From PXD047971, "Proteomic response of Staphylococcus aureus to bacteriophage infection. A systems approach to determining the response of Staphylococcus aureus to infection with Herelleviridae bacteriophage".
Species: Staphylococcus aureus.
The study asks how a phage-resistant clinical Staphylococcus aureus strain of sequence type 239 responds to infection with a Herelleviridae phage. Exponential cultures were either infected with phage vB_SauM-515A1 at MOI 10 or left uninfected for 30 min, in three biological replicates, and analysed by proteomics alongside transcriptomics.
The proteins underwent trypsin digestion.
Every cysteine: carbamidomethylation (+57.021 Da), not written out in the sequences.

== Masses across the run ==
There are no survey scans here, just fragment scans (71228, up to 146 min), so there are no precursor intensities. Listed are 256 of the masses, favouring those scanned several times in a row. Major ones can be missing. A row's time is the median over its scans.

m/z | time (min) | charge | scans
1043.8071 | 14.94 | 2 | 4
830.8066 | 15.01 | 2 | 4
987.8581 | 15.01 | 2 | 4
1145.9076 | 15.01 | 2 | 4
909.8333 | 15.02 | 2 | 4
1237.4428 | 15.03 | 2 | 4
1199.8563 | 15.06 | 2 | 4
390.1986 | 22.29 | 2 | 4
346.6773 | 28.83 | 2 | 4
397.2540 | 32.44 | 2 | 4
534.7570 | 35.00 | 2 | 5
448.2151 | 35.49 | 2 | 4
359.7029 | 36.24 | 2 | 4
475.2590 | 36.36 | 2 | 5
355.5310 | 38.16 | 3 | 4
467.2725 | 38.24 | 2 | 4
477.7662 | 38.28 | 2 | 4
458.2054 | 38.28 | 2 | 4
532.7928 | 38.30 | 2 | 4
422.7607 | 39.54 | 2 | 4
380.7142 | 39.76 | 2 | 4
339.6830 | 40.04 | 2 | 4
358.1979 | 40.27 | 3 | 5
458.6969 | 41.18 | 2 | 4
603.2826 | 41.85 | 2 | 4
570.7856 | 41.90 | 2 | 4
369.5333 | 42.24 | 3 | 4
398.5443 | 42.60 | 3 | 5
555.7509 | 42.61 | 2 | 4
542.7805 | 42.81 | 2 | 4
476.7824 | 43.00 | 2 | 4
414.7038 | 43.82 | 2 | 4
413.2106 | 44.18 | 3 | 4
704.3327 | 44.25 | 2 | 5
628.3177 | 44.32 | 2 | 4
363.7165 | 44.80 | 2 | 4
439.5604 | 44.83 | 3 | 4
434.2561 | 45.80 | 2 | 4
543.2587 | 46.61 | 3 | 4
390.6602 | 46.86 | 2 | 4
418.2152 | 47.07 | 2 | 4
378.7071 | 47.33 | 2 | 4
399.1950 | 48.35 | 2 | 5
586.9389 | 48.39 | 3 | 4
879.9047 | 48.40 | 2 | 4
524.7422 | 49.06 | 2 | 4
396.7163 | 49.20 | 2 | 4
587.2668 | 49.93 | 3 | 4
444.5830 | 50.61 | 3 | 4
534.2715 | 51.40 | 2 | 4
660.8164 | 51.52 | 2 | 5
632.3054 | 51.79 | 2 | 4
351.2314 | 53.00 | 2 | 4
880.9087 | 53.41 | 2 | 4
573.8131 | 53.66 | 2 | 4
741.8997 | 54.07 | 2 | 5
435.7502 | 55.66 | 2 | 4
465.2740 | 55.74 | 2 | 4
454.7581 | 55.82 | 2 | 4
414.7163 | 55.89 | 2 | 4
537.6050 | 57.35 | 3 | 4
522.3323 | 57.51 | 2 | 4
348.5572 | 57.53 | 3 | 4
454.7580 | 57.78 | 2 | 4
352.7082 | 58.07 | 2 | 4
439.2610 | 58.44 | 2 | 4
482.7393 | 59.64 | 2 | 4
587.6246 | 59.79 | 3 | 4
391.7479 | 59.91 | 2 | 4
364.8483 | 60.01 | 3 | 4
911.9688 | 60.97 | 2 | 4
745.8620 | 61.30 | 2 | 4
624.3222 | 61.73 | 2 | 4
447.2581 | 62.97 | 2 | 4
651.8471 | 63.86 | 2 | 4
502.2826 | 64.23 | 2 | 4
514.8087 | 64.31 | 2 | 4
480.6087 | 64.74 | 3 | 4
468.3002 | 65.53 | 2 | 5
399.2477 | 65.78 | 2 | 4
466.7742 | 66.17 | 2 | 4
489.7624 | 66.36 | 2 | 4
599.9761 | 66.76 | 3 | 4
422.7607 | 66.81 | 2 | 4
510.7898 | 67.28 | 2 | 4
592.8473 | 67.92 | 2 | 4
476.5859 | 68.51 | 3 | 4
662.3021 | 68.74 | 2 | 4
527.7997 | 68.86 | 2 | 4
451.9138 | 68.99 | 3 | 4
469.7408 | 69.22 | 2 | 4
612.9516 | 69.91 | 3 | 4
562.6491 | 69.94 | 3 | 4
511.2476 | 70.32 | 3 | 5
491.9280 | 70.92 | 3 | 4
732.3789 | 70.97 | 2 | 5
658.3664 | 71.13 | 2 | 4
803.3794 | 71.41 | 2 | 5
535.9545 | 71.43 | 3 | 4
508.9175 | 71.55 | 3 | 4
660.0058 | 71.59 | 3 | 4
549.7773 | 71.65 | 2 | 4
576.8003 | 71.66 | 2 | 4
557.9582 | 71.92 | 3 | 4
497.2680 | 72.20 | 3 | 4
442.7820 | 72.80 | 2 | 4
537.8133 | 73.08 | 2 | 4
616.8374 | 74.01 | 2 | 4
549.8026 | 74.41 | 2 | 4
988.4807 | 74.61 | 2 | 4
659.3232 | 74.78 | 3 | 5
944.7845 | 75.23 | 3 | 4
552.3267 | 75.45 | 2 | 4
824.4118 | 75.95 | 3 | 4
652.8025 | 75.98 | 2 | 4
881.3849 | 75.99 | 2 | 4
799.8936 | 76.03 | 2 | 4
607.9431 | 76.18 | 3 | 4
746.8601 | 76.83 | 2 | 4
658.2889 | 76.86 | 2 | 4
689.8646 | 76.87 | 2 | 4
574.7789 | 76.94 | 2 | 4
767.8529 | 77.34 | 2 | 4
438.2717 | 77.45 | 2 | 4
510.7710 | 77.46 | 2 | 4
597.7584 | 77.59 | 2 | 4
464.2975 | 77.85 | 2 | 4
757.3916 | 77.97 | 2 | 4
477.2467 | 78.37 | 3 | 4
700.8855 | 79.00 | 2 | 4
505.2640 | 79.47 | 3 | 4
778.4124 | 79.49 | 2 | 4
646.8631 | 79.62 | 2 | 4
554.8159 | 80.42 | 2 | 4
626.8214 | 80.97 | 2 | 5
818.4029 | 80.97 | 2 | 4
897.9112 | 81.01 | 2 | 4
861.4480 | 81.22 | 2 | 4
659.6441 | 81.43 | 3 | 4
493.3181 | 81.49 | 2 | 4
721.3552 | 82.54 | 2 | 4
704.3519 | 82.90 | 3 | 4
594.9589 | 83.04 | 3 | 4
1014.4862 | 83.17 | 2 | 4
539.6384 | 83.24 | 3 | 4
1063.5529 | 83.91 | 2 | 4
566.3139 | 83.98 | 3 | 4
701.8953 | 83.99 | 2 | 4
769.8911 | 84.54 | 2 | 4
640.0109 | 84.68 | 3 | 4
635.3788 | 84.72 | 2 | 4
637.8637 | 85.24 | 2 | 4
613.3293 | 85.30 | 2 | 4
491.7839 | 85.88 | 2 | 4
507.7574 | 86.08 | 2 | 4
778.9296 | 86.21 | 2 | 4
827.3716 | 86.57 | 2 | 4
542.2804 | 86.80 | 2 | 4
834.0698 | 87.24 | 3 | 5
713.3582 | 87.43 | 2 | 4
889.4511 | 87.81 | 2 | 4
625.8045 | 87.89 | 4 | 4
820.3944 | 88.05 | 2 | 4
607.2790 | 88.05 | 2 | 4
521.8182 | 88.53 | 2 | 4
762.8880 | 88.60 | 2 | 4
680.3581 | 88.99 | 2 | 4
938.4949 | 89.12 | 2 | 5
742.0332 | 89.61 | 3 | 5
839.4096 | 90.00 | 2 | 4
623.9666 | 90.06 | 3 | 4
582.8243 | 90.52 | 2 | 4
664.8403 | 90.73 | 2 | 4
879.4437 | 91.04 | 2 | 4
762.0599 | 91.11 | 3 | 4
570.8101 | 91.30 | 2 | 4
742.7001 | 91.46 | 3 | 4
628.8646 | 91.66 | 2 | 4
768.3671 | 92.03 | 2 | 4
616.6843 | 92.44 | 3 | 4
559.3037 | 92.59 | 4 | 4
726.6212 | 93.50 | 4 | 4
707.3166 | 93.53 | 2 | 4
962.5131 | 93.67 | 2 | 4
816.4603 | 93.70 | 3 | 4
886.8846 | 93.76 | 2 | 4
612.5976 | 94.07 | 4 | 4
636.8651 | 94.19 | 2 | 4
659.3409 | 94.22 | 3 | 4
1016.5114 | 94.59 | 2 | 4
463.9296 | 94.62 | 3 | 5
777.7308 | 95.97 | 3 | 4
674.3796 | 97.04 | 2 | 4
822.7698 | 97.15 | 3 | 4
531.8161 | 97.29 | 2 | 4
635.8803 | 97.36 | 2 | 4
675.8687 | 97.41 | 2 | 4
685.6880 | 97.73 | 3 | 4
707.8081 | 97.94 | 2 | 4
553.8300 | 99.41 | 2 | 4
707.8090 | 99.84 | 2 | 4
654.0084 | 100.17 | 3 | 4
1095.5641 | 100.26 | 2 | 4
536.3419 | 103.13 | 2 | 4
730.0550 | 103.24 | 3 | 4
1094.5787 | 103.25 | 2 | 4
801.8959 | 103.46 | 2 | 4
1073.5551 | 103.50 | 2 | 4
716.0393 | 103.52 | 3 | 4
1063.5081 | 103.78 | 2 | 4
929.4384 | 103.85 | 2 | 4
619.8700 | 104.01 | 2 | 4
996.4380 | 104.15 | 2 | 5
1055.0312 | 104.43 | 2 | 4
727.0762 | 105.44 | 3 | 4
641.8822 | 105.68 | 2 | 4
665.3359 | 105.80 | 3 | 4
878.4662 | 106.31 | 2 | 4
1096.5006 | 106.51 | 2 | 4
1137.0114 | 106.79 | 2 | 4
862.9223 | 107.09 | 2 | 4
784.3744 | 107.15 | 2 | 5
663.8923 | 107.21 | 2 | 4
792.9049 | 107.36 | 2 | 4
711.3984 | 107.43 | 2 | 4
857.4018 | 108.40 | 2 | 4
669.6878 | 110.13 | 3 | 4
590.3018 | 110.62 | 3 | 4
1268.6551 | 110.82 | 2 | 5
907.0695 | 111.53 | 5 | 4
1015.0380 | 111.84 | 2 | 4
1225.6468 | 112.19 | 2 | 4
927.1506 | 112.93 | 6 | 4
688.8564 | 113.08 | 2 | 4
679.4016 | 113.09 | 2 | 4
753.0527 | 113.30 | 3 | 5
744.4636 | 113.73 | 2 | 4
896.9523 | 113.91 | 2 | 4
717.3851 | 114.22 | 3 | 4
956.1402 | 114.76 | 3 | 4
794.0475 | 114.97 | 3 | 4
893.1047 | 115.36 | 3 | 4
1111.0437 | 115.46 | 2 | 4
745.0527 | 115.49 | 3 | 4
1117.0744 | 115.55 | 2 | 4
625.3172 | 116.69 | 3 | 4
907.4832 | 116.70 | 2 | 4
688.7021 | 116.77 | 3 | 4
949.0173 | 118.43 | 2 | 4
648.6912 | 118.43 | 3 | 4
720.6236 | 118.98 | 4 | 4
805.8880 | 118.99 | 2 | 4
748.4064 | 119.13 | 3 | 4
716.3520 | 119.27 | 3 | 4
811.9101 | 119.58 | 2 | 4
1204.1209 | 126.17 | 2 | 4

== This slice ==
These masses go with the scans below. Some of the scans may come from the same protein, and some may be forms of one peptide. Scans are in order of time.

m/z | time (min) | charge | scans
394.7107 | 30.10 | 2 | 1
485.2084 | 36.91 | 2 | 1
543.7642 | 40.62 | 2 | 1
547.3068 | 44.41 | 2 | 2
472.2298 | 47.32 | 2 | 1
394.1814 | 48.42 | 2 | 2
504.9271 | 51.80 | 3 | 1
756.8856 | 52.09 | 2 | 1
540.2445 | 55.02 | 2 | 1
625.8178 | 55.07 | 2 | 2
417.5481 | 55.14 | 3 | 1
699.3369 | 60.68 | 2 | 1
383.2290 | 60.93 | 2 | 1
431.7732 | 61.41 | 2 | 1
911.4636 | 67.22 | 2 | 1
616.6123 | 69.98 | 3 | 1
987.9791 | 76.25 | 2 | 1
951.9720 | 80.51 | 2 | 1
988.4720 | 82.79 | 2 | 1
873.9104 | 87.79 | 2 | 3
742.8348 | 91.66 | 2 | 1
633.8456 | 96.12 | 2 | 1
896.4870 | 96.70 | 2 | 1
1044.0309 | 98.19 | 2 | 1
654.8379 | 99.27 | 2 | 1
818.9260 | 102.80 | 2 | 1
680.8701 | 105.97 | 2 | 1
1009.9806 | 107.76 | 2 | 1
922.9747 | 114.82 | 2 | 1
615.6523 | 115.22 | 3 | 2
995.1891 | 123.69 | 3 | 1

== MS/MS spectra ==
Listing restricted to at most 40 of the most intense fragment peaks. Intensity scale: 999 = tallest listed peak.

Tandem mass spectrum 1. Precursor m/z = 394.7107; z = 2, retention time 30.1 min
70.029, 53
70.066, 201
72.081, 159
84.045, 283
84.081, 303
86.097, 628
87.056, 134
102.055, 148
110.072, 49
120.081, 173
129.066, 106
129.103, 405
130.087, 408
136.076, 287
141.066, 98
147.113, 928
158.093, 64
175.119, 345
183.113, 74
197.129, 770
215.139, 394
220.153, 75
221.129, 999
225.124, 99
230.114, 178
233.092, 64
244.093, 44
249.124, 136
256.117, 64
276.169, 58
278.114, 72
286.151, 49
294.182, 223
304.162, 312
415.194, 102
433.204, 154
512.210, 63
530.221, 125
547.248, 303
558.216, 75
Proposed peptide: EVVENAK
Match confidence: about even, 60%
Close rivals: none
What each peak is:
72.081 Imm-V
84.045 Imm-E-H2O
84.081 Imm-K-NH3
87.056 Imm-N
102.055 a1
129.103 y1-H2O
130.087 y1-NH3
147.113 y1

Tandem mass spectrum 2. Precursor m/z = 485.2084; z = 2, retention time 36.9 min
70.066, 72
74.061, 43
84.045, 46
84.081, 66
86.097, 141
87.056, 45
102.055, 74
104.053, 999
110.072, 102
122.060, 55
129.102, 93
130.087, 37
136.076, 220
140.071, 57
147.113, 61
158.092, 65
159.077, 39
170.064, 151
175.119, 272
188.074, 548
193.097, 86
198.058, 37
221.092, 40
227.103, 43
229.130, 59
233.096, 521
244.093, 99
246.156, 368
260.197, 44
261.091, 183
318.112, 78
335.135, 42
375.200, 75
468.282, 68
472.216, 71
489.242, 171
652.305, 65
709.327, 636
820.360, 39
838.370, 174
Proposed peptide: MEGYNEAR
Match confidence: almost certain, 99%
Close rivals: none
What each peak is:
84.045 Imm-E-H2O
87.056 Imm-N
102.055 Imm-E
104.053 Imm-M
136.076 Imm-Y
158.092 y1-NH3
175.119 y1
193.097 GY-CO internal
221.092 GY internal
229.130 y2-NH3
233.096 a2
244.093 NE internal
246.156 y2
261.091 b2
318.112 b3
335.135 GYN internal
375.200 y3
472.216 y4-NH3
489.242 y4
652.305 y5
709.327 y6
820.360 y7-H2O
838.370 y7

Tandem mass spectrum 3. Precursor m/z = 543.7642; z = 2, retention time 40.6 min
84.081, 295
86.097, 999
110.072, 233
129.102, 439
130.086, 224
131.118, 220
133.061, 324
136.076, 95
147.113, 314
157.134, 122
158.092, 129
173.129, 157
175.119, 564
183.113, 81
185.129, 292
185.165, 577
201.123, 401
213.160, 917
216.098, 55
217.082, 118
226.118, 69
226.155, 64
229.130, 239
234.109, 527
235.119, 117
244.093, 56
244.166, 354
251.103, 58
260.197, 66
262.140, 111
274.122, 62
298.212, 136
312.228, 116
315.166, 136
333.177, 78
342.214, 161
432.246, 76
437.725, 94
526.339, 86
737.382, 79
Proposed peptide: DPHYNEALK
Match confidence: almost certain, 98%
Close rivals: none
What each peak is:
84.081 Imm-K-NH3
86.097 Imm-L/I
110.072 Imm-H
129.102 y1-H2O
130.086 y1-NH3
136.076 Imm-Y
147.113 y1
260.197 y2
437.725 y7(2+)
737.382 y6

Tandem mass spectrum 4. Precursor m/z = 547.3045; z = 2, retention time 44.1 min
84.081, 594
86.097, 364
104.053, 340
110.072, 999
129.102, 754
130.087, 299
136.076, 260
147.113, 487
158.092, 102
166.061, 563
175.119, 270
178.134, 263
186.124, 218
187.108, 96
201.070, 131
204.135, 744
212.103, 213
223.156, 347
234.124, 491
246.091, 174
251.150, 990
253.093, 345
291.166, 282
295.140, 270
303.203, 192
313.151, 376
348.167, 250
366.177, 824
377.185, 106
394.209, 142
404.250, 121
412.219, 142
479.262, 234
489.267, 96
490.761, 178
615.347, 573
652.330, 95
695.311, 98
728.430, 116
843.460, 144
Proposed peptide: LHDIPNTVGK
Match confidence: almost certain, 99%
Close rivals: none
What each peak is:
84.081 Imm-K-NH3
86.097 Imm-L/I
110.072 Imm-H
129.102 y1-H2O
130.087 y1-NH3
147.113 y1
186.124 y2-H2O
187.108 y2-NH3
204.135 y2
212.103 PN internal
223.156 a2
251.150 b2
253.093 HD internal
295.140 PNT-H2O internal
303.203 y3
313.151 PNT internal
348.167 b3-H2O
366.177 b3
404.250 y4
412.219 PNTV internal
479.262 b4
490.761 y9(2+)
615.347 y6
728.430 y7
843.460 y8

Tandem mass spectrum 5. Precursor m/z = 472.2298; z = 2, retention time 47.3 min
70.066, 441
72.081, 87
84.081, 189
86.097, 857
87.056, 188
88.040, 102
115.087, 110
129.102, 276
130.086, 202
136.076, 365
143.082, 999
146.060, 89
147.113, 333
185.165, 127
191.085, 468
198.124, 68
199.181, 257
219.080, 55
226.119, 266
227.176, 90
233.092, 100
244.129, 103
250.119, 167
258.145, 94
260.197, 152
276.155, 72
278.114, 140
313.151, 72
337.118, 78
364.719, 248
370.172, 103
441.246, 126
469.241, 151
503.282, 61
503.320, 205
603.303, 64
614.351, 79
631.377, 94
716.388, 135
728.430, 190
Proposed peptide: NYYNIEK
Match confidence: highly likely, 95%
Close rivals: none
What each peak is:
84.081 Imm-K-NH3
86.097 Imm-L/I
87.056 a1
129.102 y1-H2O
130.086 y1-NH3
136.076 Imm-Y
147.113 y1
250.119 a2
258.145 y2-H2O
276.155 y2
278.114 b2
503.282 y4

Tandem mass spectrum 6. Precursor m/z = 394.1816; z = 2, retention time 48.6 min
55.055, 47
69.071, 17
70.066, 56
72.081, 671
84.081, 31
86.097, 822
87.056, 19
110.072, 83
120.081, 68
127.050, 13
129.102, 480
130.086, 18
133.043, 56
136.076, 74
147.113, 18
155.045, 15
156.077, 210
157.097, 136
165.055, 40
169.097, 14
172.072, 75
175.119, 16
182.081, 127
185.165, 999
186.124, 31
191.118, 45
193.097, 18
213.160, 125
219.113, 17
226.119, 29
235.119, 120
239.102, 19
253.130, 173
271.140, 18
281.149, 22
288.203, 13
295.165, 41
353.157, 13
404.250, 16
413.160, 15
Proposed peptide: no reliable match

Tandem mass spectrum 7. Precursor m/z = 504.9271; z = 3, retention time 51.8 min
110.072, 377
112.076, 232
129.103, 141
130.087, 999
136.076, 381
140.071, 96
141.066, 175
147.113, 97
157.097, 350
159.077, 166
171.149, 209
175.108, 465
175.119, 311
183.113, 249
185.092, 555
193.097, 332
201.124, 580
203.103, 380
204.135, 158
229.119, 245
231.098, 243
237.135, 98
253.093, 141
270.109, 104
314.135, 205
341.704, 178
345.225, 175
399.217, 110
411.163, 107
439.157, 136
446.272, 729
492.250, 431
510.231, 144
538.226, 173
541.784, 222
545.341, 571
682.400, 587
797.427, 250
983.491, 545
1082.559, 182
Proposed peptide: TTEVVGEDHVTGIR
Match confidence: almost certain, 99%
Close rivals: none
What each peak is:
110.072 Imm-H
129.103 VG-CO internal
141.066 TG-H2O internal
157.097 VG internal
159.077 TG internal
175.108 a2
175.119 y1
183.113 VT-H2O internal
185.092 b2-H2O
201.124 VT internal
203.103 b2
229.119 EV internal
231.098 TE internal
237.135 HV internal
253.093 DH internal
314.135 b3-H2O
341.704 y6(2+)
345.225 y3
399.217 y7(2+)
439.157 GEDH internal
446.272 y4
492.250 y9(2+)
541.784 y10(2+)
545.341 y5
682.400 y6
797.427 y7
983.491 y9
1082.559 y10

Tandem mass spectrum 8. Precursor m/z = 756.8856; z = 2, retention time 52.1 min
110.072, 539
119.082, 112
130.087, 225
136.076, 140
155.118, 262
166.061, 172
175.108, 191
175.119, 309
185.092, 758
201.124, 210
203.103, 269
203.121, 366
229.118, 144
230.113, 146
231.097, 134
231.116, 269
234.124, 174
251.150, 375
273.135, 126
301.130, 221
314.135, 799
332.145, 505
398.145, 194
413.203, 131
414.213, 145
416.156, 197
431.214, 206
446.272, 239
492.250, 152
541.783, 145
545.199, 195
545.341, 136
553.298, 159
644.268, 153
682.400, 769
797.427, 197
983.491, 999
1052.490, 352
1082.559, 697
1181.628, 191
The same neutral mass as scan 7, in a different charge state and at about the same time. Shared peaks include that scan's y4, y5, y6, y7, y9, y9(2+), y10 and y10(2+).
Proposed peptide: TTEVVGEDHVTGIR
Match confidence: almost certain, 99%
Close rivals: none
What each peak is:
110.072 Imm-H
175.108 a2
175.119 y1
185.092 b2-H2O
201.124 VT internal
203.103 b2
229.118 EV internal
231.097 TE internal
314.135 b3-H2O
332.145 b3
413.203 b4-H2O
431.214 b4
446.272 y4
492.250 y9(2+)
541.783 y10(2+)
545.341 y5
682.400 y6
797.427 y7
983.491 y9
1082.559 y10
1181.628 y11

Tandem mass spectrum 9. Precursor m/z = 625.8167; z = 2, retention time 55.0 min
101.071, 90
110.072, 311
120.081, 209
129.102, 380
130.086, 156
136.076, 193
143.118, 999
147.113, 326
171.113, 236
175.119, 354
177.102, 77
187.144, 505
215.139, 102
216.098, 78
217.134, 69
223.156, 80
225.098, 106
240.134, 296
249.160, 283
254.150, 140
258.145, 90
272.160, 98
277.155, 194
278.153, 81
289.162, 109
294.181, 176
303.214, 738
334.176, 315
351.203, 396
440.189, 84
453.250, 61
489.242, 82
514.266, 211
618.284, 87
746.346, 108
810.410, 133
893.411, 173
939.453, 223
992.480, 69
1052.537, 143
Proposed peptide: ASVVFQEAENR isolated at M+1
Match confidence: highly likely, 90%
Close rivals: none
What each peak is:
101.071 Imm-Q
120.081 Imm-F
175.119 y1
240.134 b3-H2O
258.145 b3
289.162 y2
489.242 y4
618.284 y5
746.346 y6
893.411 y7
992.480 y8
Looks chimeric with: GITINTSHIEYQTDKR [z=3] - b2 171.113, b3 272.160, y2 303.214, y6 810.410, y7 939.453, y8 1052.537

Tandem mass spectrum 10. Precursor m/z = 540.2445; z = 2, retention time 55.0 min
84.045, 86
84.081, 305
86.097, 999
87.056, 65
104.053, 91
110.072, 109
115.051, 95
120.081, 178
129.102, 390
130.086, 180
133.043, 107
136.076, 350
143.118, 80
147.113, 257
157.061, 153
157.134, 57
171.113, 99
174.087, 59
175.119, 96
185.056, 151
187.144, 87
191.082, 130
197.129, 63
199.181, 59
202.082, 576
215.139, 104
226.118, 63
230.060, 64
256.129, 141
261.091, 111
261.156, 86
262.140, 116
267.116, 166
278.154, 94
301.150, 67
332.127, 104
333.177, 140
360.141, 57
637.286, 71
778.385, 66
Proposed peptide: CDGPLFENK
Match confidence: about even, 45%
Close rivals: none
What each peak is:
84.045 Imm-E-H2O
84.081 Imm-K-NH3
86.097 Imm-L/I
87.056 Imm-N
120.081 Imm-F
129.102 y1-H2O
130.086 y1-NH3
133.043 a1
147.113 y1
261.156 y2

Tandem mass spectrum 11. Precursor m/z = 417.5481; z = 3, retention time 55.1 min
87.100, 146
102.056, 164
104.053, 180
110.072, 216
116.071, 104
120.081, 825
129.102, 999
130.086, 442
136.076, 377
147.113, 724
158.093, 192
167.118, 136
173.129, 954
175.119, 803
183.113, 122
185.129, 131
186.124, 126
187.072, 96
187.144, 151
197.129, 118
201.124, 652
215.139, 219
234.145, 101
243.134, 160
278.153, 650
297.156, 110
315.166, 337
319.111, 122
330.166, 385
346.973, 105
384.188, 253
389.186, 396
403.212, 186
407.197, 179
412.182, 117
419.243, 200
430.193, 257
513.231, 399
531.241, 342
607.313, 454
Proposed peptide: KGEDTISLEMK
Match confidence: almost certain, 99%
Close rivals: none
What each peak is:
102.056 Imm-E
104.053 Imm-M
129.102 y1-H2O
130.086 y1-NH3
147.113 y1
186.124 b2
278.153 y2
297.156 b3-H2O
315.166 b3
330.166 DTI internal
389.186 y3-H2O
407.197 y3
412.182 b4-H2O
430.193 b4
513.231 b5-H2O
531.241 b5
607.313 y5

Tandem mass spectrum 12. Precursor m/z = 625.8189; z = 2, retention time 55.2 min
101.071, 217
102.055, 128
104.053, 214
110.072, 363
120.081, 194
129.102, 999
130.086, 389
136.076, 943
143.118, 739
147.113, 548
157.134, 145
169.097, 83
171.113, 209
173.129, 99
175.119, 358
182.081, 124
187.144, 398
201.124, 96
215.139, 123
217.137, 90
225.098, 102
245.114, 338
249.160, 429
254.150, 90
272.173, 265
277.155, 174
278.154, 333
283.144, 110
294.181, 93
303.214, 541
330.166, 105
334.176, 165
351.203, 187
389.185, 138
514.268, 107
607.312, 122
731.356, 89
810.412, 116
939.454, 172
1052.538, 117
The same neutral mass as scan 11, at another charge and at about the same time. Recurring here: that scan's y1, y2 and y5.
Proposed peptide: KGEDTISLEMK
Match confidence: highly likely, 90%
Close rivals: none
What each peak is:
102.055 Imm-E
104.053 Imm-M
129.102 y1-H2O
130.086 y1-NH3
147.113 y1
169.097 b2-NH3
278.154 y2
389.185 y3-H2O
607.312 y5
731.356 b7

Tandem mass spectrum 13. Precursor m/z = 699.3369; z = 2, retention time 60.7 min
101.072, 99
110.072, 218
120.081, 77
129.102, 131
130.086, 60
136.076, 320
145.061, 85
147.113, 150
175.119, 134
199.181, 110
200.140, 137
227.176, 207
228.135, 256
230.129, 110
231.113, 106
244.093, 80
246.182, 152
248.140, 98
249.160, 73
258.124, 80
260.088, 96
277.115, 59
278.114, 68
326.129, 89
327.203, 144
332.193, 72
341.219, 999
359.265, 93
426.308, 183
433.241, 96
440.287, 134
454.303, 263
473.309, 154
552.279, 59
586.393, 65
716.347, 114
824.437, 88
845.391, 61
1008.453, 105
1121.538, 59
Proposed peptide: QFLYEHQFER isolated at M+1
Match confidence: highly likely, 90%
Close rivals: none
What each peak is:
101.072 a1
110.072 Imm-H
120.081 Imm-F
136.076 Imm-Y
175.119 y1
248.140 a2
258.124 b2-H2O
552.279 b4
716.347 y5
845.391 y6
1008.453 y7
1121.538 y8

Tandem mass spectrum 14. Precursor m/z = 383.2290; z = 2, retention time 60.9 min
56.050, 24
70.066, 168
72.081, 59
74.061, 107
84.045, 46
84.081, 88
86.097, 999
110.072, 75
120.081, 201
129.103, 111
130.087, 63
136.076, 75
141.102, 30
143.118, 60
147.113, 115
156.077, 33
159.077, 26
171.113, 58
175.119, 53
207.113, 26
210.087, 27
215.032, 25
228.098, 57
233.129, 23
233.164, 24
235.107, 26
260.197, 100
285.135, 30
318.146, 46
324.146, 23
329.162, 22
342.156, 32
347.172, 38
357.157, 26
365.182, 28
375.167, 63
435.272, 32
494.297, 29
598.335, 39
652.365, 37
Proposed peptide: LGTSFLK
Match confidence: highly likely, 95%
Close rivals: none
What each peak is:
74.061 Imm-T
84.081 Imm-K-NH3
86.097 Imm-L/I
120.081 Imm-F
129.103 y1-H2O
130.087 y1-NH3
143.118 a2
147.113 y1
159.077 GT internal
171.113 b2
207.113 SF-CO internal
235.107 SF internal
260.197 y2
494.297 y4
652.365 y6

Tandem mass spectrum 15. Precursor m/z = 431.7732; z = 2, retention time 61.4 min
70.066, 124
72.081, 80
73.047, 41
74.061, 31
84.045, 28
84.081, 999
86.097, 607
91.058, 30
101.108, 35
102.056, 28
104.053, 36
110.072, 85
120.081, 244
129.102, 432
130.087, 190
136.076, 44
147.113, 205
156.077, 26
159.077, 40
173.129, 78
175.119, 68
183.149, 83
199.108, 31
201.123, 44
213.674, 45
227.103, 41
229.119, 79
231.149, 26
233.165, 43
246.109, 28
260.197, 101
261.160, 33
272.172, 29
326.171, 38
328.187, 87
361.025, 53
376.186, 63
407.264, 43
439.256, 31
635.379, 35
Proposed peptide: KVDLFLK
Match confidence: almost certain, 98%
Close rivals: none
What each peak is:
72.081 Imm-V
84.081 Imm-K-NH3
86.097 Imm-L/I
101.108 a1
120.081 Imm-F
129.102 y1-H2O
130.087 y1-NH3
147.113 y1
260.197 y2
326.171 b3-NH3
328.187 VDL internal
376.186 DLF internal
407.264 y3
439.256 b4-NH3
635.379 y5

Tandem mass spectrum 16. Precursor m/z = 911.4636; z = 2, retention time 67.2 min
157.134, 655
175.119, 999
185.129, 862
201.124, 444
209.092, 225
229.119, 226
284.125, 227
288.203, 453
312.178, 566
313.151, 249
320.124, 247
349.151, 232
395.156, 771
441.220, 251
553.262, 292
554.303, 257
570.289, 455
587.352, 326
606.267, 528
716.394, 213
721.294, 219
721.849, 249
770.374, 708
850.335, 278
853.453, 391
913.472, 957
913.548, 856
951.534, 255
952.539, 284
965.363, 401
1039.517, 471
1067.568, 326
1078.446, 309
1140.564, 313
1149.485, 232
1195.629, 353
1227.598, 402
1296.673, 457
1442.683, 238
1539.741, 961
Proposed peptide: EPADLTQDNGLIIEHR isolated at M+1
Match confidence: highly likely, 85%
Close rivals: none
What each peak is:
175.119 y1
209.092 b2-H2O
312.178 y2
395.156 b4-H2O
441.220 y3
554.303 y4
951.534 y8
952.539 y8 13C

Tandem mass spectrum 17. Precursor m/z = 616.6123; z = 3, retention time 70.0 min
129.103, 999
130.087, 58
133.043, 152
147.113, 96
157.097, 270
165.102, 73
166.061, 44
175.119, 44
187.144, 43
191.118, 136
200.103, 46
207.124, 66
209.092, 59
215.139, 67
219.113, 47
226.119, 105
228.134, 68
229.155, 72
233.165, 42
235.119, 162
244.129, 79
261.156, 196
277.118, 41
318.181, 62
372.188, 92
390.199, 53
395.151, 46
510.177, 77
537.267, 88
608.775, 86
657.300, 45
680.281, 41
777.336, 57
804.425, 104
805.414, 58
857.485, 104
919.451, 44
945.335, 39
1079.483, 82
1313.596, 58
Proposed peptide: GVAFCPHCDGPLFENK
Match confidence: almost certain, 99%
Close rivals: none
What each peak is:
129.103 a2
130.087 y1-NH3
133.043 Imm-C(cam)
147.113 y1
157.097 b2
191.118 AF-CO internal
207.124 PH-CO internal
219.113 AF internal
228.134 b3
235.119 PH internal
244.129 y2-NH3
261.156 y2
277.118 FE internal
318.181 VAF internal
372.188 y3-H2O
390.199 y3
395.151 CPH internal
510.177 PHCD internal
537.267 y4
608.775 y10(2+)
657.300 y11(2+)
804.425 y7
919.451 y8
1079.483 y9
1313.596 y11

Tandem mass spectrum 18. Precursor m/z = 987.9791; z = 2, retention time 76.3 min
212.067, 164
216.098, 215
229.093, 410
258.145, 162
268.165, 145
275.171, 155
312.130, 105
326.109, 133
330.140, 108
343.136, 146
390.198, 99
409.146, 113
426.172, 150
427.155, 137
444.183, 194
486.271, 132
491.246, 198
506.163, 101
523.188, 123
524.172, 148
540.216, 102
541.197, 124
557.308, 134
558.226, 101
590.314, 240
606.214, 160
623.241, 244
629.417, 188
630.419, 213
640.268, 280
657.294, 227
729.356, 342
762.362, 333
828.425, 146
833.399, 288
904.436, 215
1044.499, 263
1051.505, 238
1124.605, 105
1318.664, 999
Proposed peptide: NNNTNVPGIFAAGDVTDQK
Match confidence: almost certain, 99%
Close rivals: none
What each peak is:
212.067 b2-NH3
216.098 NT internal
229.093 b2
258.145 y2-NH3
268.165 PGI internal
275.171 y2
312.130 NNT-H2O internal
326.109 b3-NH3
330.140 NNT internal
343.136 b3
390.198 y3
426.172 b4-H2O
427.155 b4-NH3
444.183 b4
486.271 PGIFA internal
491.246 y4
540.216 b5-H2O
541.197 b5-NH3
557.308 PGIFAA internal
558.226 b5
590.314 y5
640.268 b6-NH3
657.294 b6
762.362 y7
833.399 y8
904.436 y9
1051.505 y10
1318.664 y13

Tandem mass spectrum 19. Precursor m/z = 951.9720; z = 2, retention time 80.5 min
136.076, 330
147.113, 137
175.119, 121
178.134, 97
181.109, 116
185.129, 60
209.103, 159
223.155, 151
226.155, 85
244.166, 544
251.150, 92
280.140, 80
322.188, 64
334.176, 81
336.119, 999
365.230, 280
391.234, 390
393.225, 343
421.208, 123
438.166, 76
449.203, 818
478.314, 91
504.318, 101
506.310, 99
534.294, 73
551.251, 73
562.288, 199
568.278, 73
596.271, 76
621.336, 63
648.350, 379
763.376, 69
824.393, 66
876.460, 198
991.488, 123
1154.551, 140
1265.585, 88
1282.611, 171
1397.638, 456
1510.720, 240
Proposed peptide: LAAHIDQYDIDAMTGIR
Match confidence: almost certain, 99%
Close rivals: none
What each peak is:
136.076 Imm-Y
175.119 y1
185.129 b2
280.140 AAH internal
322.188 AHI internal
365.230 a4
393.225 b4
478.314 a5
506.310 b5
621.336 b6
648.350 y6
763.376 y7
824.393 y14(2+)
876.460 y8
991.488 y9
1154.551 y10
1265.585 y11-NH3
1282.611 y11
1397.638 y12
1510.720 y13

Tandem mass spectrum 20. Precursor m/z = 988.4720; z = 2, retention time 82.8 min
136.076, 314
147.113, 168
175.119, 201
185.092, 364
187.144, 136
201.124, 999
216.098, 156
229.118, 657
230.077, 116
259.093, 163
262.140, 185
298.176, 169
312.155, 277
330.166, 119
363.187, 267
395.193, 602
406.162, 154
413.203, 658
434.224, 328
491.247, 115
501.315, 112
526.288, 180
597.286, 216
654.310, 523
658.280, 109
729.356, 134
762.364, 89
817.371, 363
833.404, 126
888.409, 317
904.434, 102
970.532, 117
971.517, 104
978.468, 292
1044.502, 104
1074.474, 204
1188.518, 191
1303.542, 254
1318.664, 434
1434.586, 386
Compared with scan 18, this peptide measures about 0.99 Da heavier. Recurring here: that scan's y4, y7, y8, y9 and y13. Shifted by that mass: that scan's b2 to 230.077, b6 to 658.280.
Proposed peptide: NN[Deamidated]NTNVPGIFAAGDVTDQK
Match confidence: more likely than not, 65%
Close rivals: N[Deamidated]NNTNVPGIFAAGDVTDQK - less likely, 25%
The fragments leave the site open.
What each peak is for the first candidate:
147.113 y1
230.077 b2
491.247 y4
658.280 b6
762.364 y7
833.404 y8
904.434 y9
1318.664 y13

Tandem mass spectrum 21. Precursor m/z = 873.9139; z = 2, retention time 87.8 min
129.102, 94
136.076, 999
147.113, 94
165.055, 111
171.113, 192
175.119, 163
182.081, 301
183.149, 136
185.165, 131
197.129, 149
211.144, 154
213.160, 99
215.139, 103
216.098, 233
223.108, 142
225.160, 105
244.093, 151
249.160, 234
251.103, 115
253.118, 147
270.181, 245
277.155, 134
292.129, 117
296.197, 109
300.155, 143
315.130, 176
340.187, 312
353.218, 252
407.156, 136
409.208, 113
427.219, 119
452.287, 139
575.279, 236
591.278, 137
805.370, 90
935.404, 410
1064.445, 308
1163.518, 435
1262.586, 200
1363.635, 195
Proposed peptide: LYQDAPLESYSQVAY
Match confidence: highly likely, 90%
Close rivals: none
What each peak is:
136.076 Imm-Y
182.081 y1
249.160 a2
253.118 y2
277.155 b2
315.130 QDA internal
340.187 PLE internal
407.156 YQD internal
427.219 PLES internal
591.278 b5
1163.518 b10-NH3

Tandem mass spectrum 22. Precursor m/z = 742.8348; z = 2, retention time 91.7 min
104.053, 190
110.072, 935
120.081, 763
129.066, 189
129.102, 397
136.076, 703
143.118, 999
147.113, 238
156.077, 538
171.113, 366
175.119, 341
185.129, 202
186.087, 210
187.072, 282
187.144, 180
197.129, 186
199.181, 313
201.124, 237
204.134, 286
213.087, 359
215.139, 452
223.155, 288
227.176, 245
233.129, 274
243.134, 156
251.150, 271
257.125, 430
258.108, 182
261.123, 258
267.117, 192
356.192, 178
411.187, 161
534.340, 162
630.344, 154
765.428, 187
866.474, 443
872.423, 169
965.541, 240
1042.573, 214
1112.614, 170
Proposed peptide: GISDMTDYFVVTH
Match confidence: less likely, 30%
Close rivals: none
What each peak is:
104.053 Imm-M
110.072 Imm-H
120.081 Imm-F
136.076 Imm-Y
143.118 a2
156.077 y1
171.113 b2
201.124 IS internal
257.125 y2
356.192 y3

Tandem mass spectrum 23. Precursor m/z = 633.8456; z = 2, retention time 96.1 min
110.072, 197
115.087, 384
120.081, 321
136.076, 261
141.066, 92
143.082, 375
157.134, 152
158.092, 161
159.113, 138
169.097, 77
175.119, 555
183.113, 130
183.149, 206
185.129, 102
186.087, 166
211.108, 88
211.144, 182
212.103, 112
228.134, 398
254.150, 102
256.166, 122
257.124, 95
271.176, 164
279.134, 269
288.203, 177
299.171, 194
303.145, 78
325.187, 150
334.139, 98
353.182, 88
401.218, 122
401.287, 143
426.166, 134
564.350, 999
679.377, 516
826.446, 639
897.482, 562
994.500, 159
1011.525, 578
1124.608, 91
Proposed peptide: AALNAFDYIIR
Match confidence: almost certain, 99%
Close rivals: none
What each peak is:
115.087 a2
120.081 Imm-F
136.076 Imm-Y
143.082 b2
157.134 AL-CO internal
158.092 y1-NH3
175.119 y1
185.129 AL internal
186.087 NA internal
228.134 LN internal
256.166 b3
271.176 y2-NH3
288.203 y2
299.171 ALN internal
334.139 AFD internal
353.182 b4-NH3
401.287 y3
426.166 FDY internal
564.350 y4
679.377 y5
826.446 y6
897.482 y7
994.500 y8-NH3
1011.525 y8
1124.608 y9

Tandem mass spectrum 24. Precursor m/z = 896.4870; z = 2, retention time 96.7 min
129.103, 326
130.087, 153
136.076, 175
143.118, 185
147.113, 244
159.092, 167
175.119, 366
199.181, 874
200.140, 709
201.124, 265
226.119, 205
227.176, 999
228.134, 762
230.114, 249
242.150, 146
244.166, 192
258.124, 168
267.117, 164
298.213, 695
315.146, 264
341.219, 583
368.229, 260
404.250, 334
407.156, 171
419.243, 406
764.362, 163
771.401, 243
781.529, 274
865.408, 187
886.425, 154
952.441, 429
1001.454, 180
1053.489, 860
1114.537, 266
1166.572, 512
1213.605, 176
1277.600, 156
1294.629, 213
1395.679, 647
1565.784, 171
Proposed peptide: IIAVTQLTSTTEDMLR
Match confidence: highly likely, 90%
Close rivals: none
What each peak is:
175.119 y1
199.181 a2
201.124 VT internal
227.176 b2
230.114 TQ internal
242.150 QL internal
298.213 b3
419.243 y3
764.362 y6
865.408 y7
952.441 y8
1053.489 y9
1166.572 y10
1277.600 y11-NH3
1294.629 y11
1395.679 y12
1565.784 y14

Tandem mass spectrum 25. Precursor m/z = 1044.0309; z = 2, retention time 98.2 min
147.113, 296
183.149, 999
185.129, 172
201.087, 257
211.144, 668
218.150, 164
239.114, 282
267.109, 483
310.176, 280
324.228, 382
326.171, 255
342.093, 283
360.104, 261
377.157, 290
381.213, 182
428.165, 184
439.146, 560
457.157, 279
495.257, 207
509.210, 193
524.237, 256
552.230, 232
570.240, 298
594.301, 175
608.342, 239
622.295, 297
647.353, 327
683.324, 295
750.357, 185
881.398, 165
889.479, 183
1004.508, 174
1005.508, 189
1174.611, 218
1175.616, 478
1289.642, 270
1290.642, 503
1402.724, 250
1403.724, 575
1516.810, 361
Proposed peptide: HEQNIQTSIEEAVLNYAK
Match confidence: highly likely, 90%
Close rivals: none
What each peak is:
147.113 y1
218.150 y2
239.114 a2
267.109 b2
377.157 b3-H2O
381.213 y3
495.257 y4
509.210 b4
594.301 a5
608.342 y5
622.295 b5
750.357 b6
889.479 y8-H2O

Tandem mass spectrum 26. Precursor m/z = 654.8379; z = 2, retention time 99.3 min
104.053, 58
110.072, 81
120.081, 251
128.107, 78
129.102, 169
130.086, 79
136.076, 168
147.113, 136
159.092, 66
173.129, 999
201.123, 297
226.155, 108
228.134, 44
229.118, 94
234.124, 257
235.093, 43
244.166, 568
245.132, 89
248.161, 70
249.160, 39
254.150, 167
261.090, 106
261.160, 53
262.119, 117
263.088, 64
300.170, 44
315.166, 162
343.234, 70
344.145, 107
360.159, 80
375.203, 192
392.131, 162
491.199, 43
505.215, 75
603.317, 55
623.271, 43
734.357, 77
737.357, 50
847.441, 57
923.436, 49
Proposed peptide: SINFLMMEVPK
Match confidence: almost certain, 99%
Close rivals: none
What each peak is:
104.053 Imm-M
120.081 Imm-F
129.102 y1-H2O
130.086 y1-NH3
147.113 y1
173.129 a2
201.123 b2
226.155 y2-H2O
228.134 IN internal
229.118 EV internal
234.124 NF-CO internal
235.093 MM-CO internal
244.166 y2
245.132 LM internal
261.090 ME internal
261.160 FL internal
262.119 NF internal
263.088 MM internal
315.166 b3
343.234 y3
360.159 MEV internal
375.203 INF internal
392.131 MME internal
491.199 MMEV internal
505.215 LMME internal
603.317 y5
734.357 y6
847.441 y7

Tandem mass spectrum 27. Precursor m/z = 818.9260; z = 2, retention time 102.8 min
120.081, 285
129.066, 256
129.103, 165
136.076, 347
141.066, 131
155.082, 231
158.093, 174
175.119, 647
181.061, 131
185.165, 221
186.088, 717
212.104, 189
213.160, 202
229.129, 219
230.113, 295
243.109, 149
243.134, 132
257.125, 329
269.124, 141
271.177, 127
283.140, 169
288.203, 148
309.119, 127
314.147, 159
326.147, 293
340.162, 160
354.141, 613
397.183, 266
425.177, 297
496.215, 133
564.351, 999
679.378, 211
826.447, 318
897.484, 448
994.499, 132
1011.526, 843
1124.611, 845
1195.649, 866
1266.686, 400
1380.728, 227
Compared with scan 23, this peptide measures about 370.16 Da heavier. Shared peaks include scan 23's y1, y2, y4, y5, y6, y7, y8 and y9.
Proposed peptide: GAGANAALNAFDYIIR
Match confidence: almost certain, 99%
Close rivals: none
What each peak is:
120.081 Imm-F
129.066 b2
136.076 Imm-Y
158.093 a3
175.119 y1
186.088 b3
229.129 a4
243.109 GAN internal
257.125 b4
271.177 y2-NH3
288.203 y2
314.147 AGAN internal
354.141 b5-NH3
425.177 b6-NH3
496.215 b7-NH3
564.351 y4
679.378 y5
826.447 y6
897.484 y7
994.499 y8-NH3
1011.526 y8
1124.611 y9
1195.649 y10
1266.686 y11
1380.728 y12

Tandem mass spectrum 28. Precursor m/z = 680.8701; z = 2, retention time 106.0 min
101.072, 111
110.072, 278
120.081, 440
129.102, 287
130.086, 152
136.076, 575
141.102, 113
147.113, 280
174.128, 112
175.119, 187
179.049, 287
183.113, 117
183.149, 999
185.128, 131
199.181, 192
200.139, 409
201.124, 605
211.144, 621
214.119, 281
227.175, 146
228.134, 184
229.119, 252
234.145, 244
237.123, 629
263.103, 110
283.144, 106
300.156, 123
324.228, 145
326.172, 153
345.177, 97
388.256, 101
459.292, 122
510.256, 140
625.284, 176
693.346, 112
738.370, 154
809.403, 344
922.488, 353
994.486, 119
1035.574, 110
Proposed peptide: DLPIIALDFESK
Match confidence: almost certain, 99%
Close rivals: none
What each peak is:
120.081 Imm-F
129.102 y1-H2O
130.086 y1-NH3
147.113 y1
201.124 a2
229.119 b2
234.145 y2
300.156 ALD internal
324.228 LPI internal
326.172 b3
345.177 y3-H2O
510.256 y4
625.284 y5
738.370 y6
809.403 y7
922.488 y8
1035.574 y9

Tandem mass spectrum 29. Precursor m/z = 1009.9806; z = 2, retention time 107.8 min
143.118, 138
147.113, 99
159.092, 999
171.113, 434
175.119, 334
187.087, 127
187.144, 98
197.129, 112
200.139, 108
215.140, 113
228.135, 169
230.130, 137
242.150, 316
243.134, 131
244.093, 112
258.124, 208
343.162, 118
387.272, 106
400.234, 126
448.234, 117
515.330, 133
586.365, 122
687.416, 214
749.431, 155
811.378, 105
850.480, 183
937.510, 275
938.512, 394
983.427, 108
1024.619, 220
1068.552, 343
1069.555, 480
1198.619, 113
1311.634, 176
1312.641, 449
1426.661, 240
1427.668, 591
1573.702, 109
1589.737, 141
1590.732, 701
Proposed peptide: unidentified
Some peaks fit a peptide that may have been co-isolated: VAAWYDNEMSYTAQLVR [z=2] - b2 171.113, y1 175.119, b3 242.150, y3 387.272, y4 515.330, y5 586.365, y6 687.416, y7 850.480, y8 937.510, y9 1068.552, y11 1311.634, y12 1426.661, y13 1589.737

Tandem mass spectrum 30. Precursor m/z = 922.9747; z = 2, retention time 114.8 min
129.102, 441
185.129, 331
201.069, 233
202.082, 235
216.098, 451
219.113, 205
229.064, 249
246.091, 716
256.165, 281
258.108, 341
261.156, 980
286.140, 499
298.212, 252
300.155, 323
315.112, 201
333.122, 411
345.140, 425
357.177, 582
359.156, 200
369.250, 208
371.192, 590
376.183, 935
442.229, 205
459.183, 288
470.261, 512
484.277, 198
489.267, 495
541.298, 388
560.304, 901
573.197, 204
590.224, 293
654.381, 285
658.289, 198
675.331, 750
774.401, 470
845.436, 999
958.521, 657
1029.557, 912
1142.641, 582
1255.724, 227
Proposed peptide: MNSQELLAIAVDAIDNK
Match confidence: almost certain, 99%
Close rivals: none
What each peak is:
129.102 y1-H2O
185.129 LA internal
202.082 NS internal
216.098 SQ internal
229.064 b2-NH3
246.091 b2
256.165 AIA internal
258.108 QE internal
261.156 y2
286.140 AVD internal
298.212 LLA internal
300.155 DAI internal
315.112 b3-H2O
333.122 b3
345.140 SQE internal
357.177 AVDA internal
359.156 y3-NH3
369.250 LAIA internal
371.192 QEL internal
376.183 y3
459.183 NSQE internal
484.277 QELL internal
489.267 y4
560.304 y5
573.197 b5-NH3
590.224 b5
675.331 y6
774.401 y7
845.436 y8
958.521 y9
1029.557 y10
1142.641 y11
1255.724 y12

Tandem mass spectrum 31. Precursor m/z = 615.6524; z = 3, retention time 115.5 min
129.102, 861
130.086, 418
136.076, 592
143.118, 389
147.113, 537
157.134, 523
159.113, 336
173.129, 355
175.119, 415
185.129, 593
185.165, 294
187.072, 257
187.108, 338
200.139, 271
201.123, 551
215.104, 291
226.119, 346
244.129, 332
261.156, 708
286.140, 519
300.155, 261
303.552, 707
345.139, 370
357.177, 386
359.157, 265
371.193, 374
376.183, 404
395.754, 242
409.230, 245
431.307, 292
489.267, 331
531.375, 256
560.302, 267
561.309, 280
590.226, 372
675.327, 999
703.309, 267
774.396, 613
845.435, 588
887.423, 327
The same neutral mass as scan 30, at another charge. Recurring here: that scan's b5, y2, y3, y4, y5, y6, y7 and y8.
Proposed peptide: MNSQELLAIAVDAIDNK
Match confidence: almost certain, 99%
Close rivals: none
What each peak is:
129.102 y1-H2O
130.086 y1-NH3
147.113 y1
244.129 y2-NH3
261.156 y2
286.140 AVD internal
300.155 DAI internal
345.139 SQE internal
357.177 AVDA internal
359.157 y3-NH3
371.193 QEL internal
376.183 y3
489.267 y4
560.302 y5
590.226 b5
675.327 y6
703.309 b6
774.396 y7
845.435 y8
887.423 b8

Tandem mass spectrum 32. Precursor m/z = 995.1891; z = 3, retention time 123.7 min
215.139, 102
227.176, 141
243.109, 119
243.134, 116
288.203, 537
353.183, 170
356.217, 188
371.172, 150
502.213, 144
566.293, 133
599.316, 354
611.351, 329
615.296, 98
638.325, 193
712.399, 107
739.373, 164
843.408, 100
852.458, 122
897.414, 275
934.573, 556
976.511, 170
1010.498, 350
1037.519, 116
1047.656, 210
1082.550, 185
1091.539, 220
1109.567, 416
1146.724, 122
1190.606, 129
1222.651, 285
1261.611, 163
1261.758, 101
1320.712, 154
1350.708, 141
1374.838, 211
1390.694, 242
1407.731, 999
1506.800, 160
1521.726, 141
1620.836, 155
Proposed peptide: no reliable match
Some peaks fit a peptide that may have been co-isolated: ILELMEAVDTYIPTPER [z=2] - b2 227.176, b3 356.217, y5 599.316, y6 712.399, y8 976.511, y9 1091.539, y10 1190.606, y12 1390.694, y13 1521.726

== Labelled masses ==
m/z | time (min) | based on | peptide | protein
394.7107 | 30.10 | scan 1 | EVVENAK (uncertain) | SAV1625, if the peptide is right
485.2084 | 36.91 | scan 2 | MEGYNEAR | ybeB
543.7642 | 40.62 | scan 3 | DPHYNEALK | Uncharacterized protein (A0AA40MJ55)
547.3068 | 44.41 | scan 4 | LHDIPNTVGK | pyrF
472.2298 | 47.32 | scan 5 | NYYNIEK | ybeB
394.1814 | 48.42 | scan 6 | unassigned | -
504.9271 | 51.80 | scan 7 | TTEVVGEDHVTGIR | ahpF
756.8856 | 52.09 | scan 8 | TTEVVGEDHVTGIR | ahpF
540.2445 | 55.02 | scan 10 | CDGPLFENK (only a guess) | ahpF, if the peptide is right
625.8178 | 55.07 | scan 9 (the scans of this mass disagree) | ASVVFQEAENR isolated at M+1 | -
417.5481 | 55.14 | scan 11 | KGEDTISLEMK | ybeB
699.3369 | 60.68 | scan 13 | QFLYEHQFER isolated at M+1 | Uncharacterized protein (A0AA40MJ55)
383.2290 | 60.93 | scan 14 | LGTSFLK | pyrF
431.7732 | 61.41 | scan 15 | KVDLFLK | Uncharacterized protein (A0AA40MJ55)
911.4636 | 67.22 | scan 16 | EPADLTQDNGLIIEHR isolated at M+1 | Uncharacterized protein (A0AA40MJ55)
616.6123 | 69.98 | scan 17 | GVAFCPHCDGPLFENK | ahpF
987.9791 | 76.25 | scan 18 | NNNTNVPGIFAAGDVTDQK | ahpF
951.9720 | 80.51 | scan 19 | LAAHIDQYDIDAMTGIR | ahpF
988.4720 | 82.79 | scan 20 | NN[Deamidated]NTNVPGIFAAGDVTDQK (site uncertain) | ahpF
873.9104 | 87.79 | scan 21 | LYQDAPLESYSQVAY | ybeB
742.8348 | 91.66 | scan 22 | GISDMTDYFVVTH (only a guess) | ybeB, if the peptide is right
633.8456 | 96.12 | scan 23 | AALNAFDYIIR | ahpF
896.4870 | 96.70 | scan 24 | IIAVTQLTSTTEDMLR | pyrF
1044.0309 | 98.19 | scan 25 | HEQNIQTSIEEAVLNYAK | pyrF
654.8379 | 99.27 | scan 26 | SINFLMMEVPK | Uncharacterized protein (A0AA40MJ55)
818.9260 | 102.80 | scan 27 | GAGANAALNAFDYIIR | ahpF
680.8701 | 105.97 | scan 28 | DLPIIALDFESK | pyrF
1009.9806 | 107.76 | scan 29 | unassigned | -
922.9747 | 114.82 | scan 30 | MNSQELLAIAVDAIDNK | ybeB
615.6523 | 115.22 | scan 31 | MNSQELLAIAVDAIDNK | ybeB
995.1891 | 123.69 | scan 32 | unassigned | -

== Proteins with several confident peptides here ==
- Scans 2, 5, 11, 12, 21, 30 and 31: 5 peptides of Ribosomal silencing factor RsfS (ybeB, X5DZ51). These scans cover residues 1-28, 69-76 and 96-117 of its 117 residues. Scan 22 may belong here too.
- Scans 3, 13, 15, 16 and 26: 5 peptides of Uncharacterized protein (QU38_04480, A0AA40MJ55). These scans cover residues 11-19, 114-140, 142-151 and 168-174 of its 220 residues.
- Scans 4, 14, 24, 25 and 28: 5 peptides of Orotidine 5'-phosphate decarboxylase (pyrF, P65595). These scans cover residues 3-14, 61-70, 110-143 and 167-173 of its 230 residues.
- Scans 7, 8, 17, 18, 19, 20, 23 and 27: 6 peptides of Alkyl hydroperoxide reductase subunit F (ahpF, P66012). These scans cover residues 266-282, 331-346, 404-417, 464-482 and 491-506 of its 507 residues. Scan 10 may belong here too.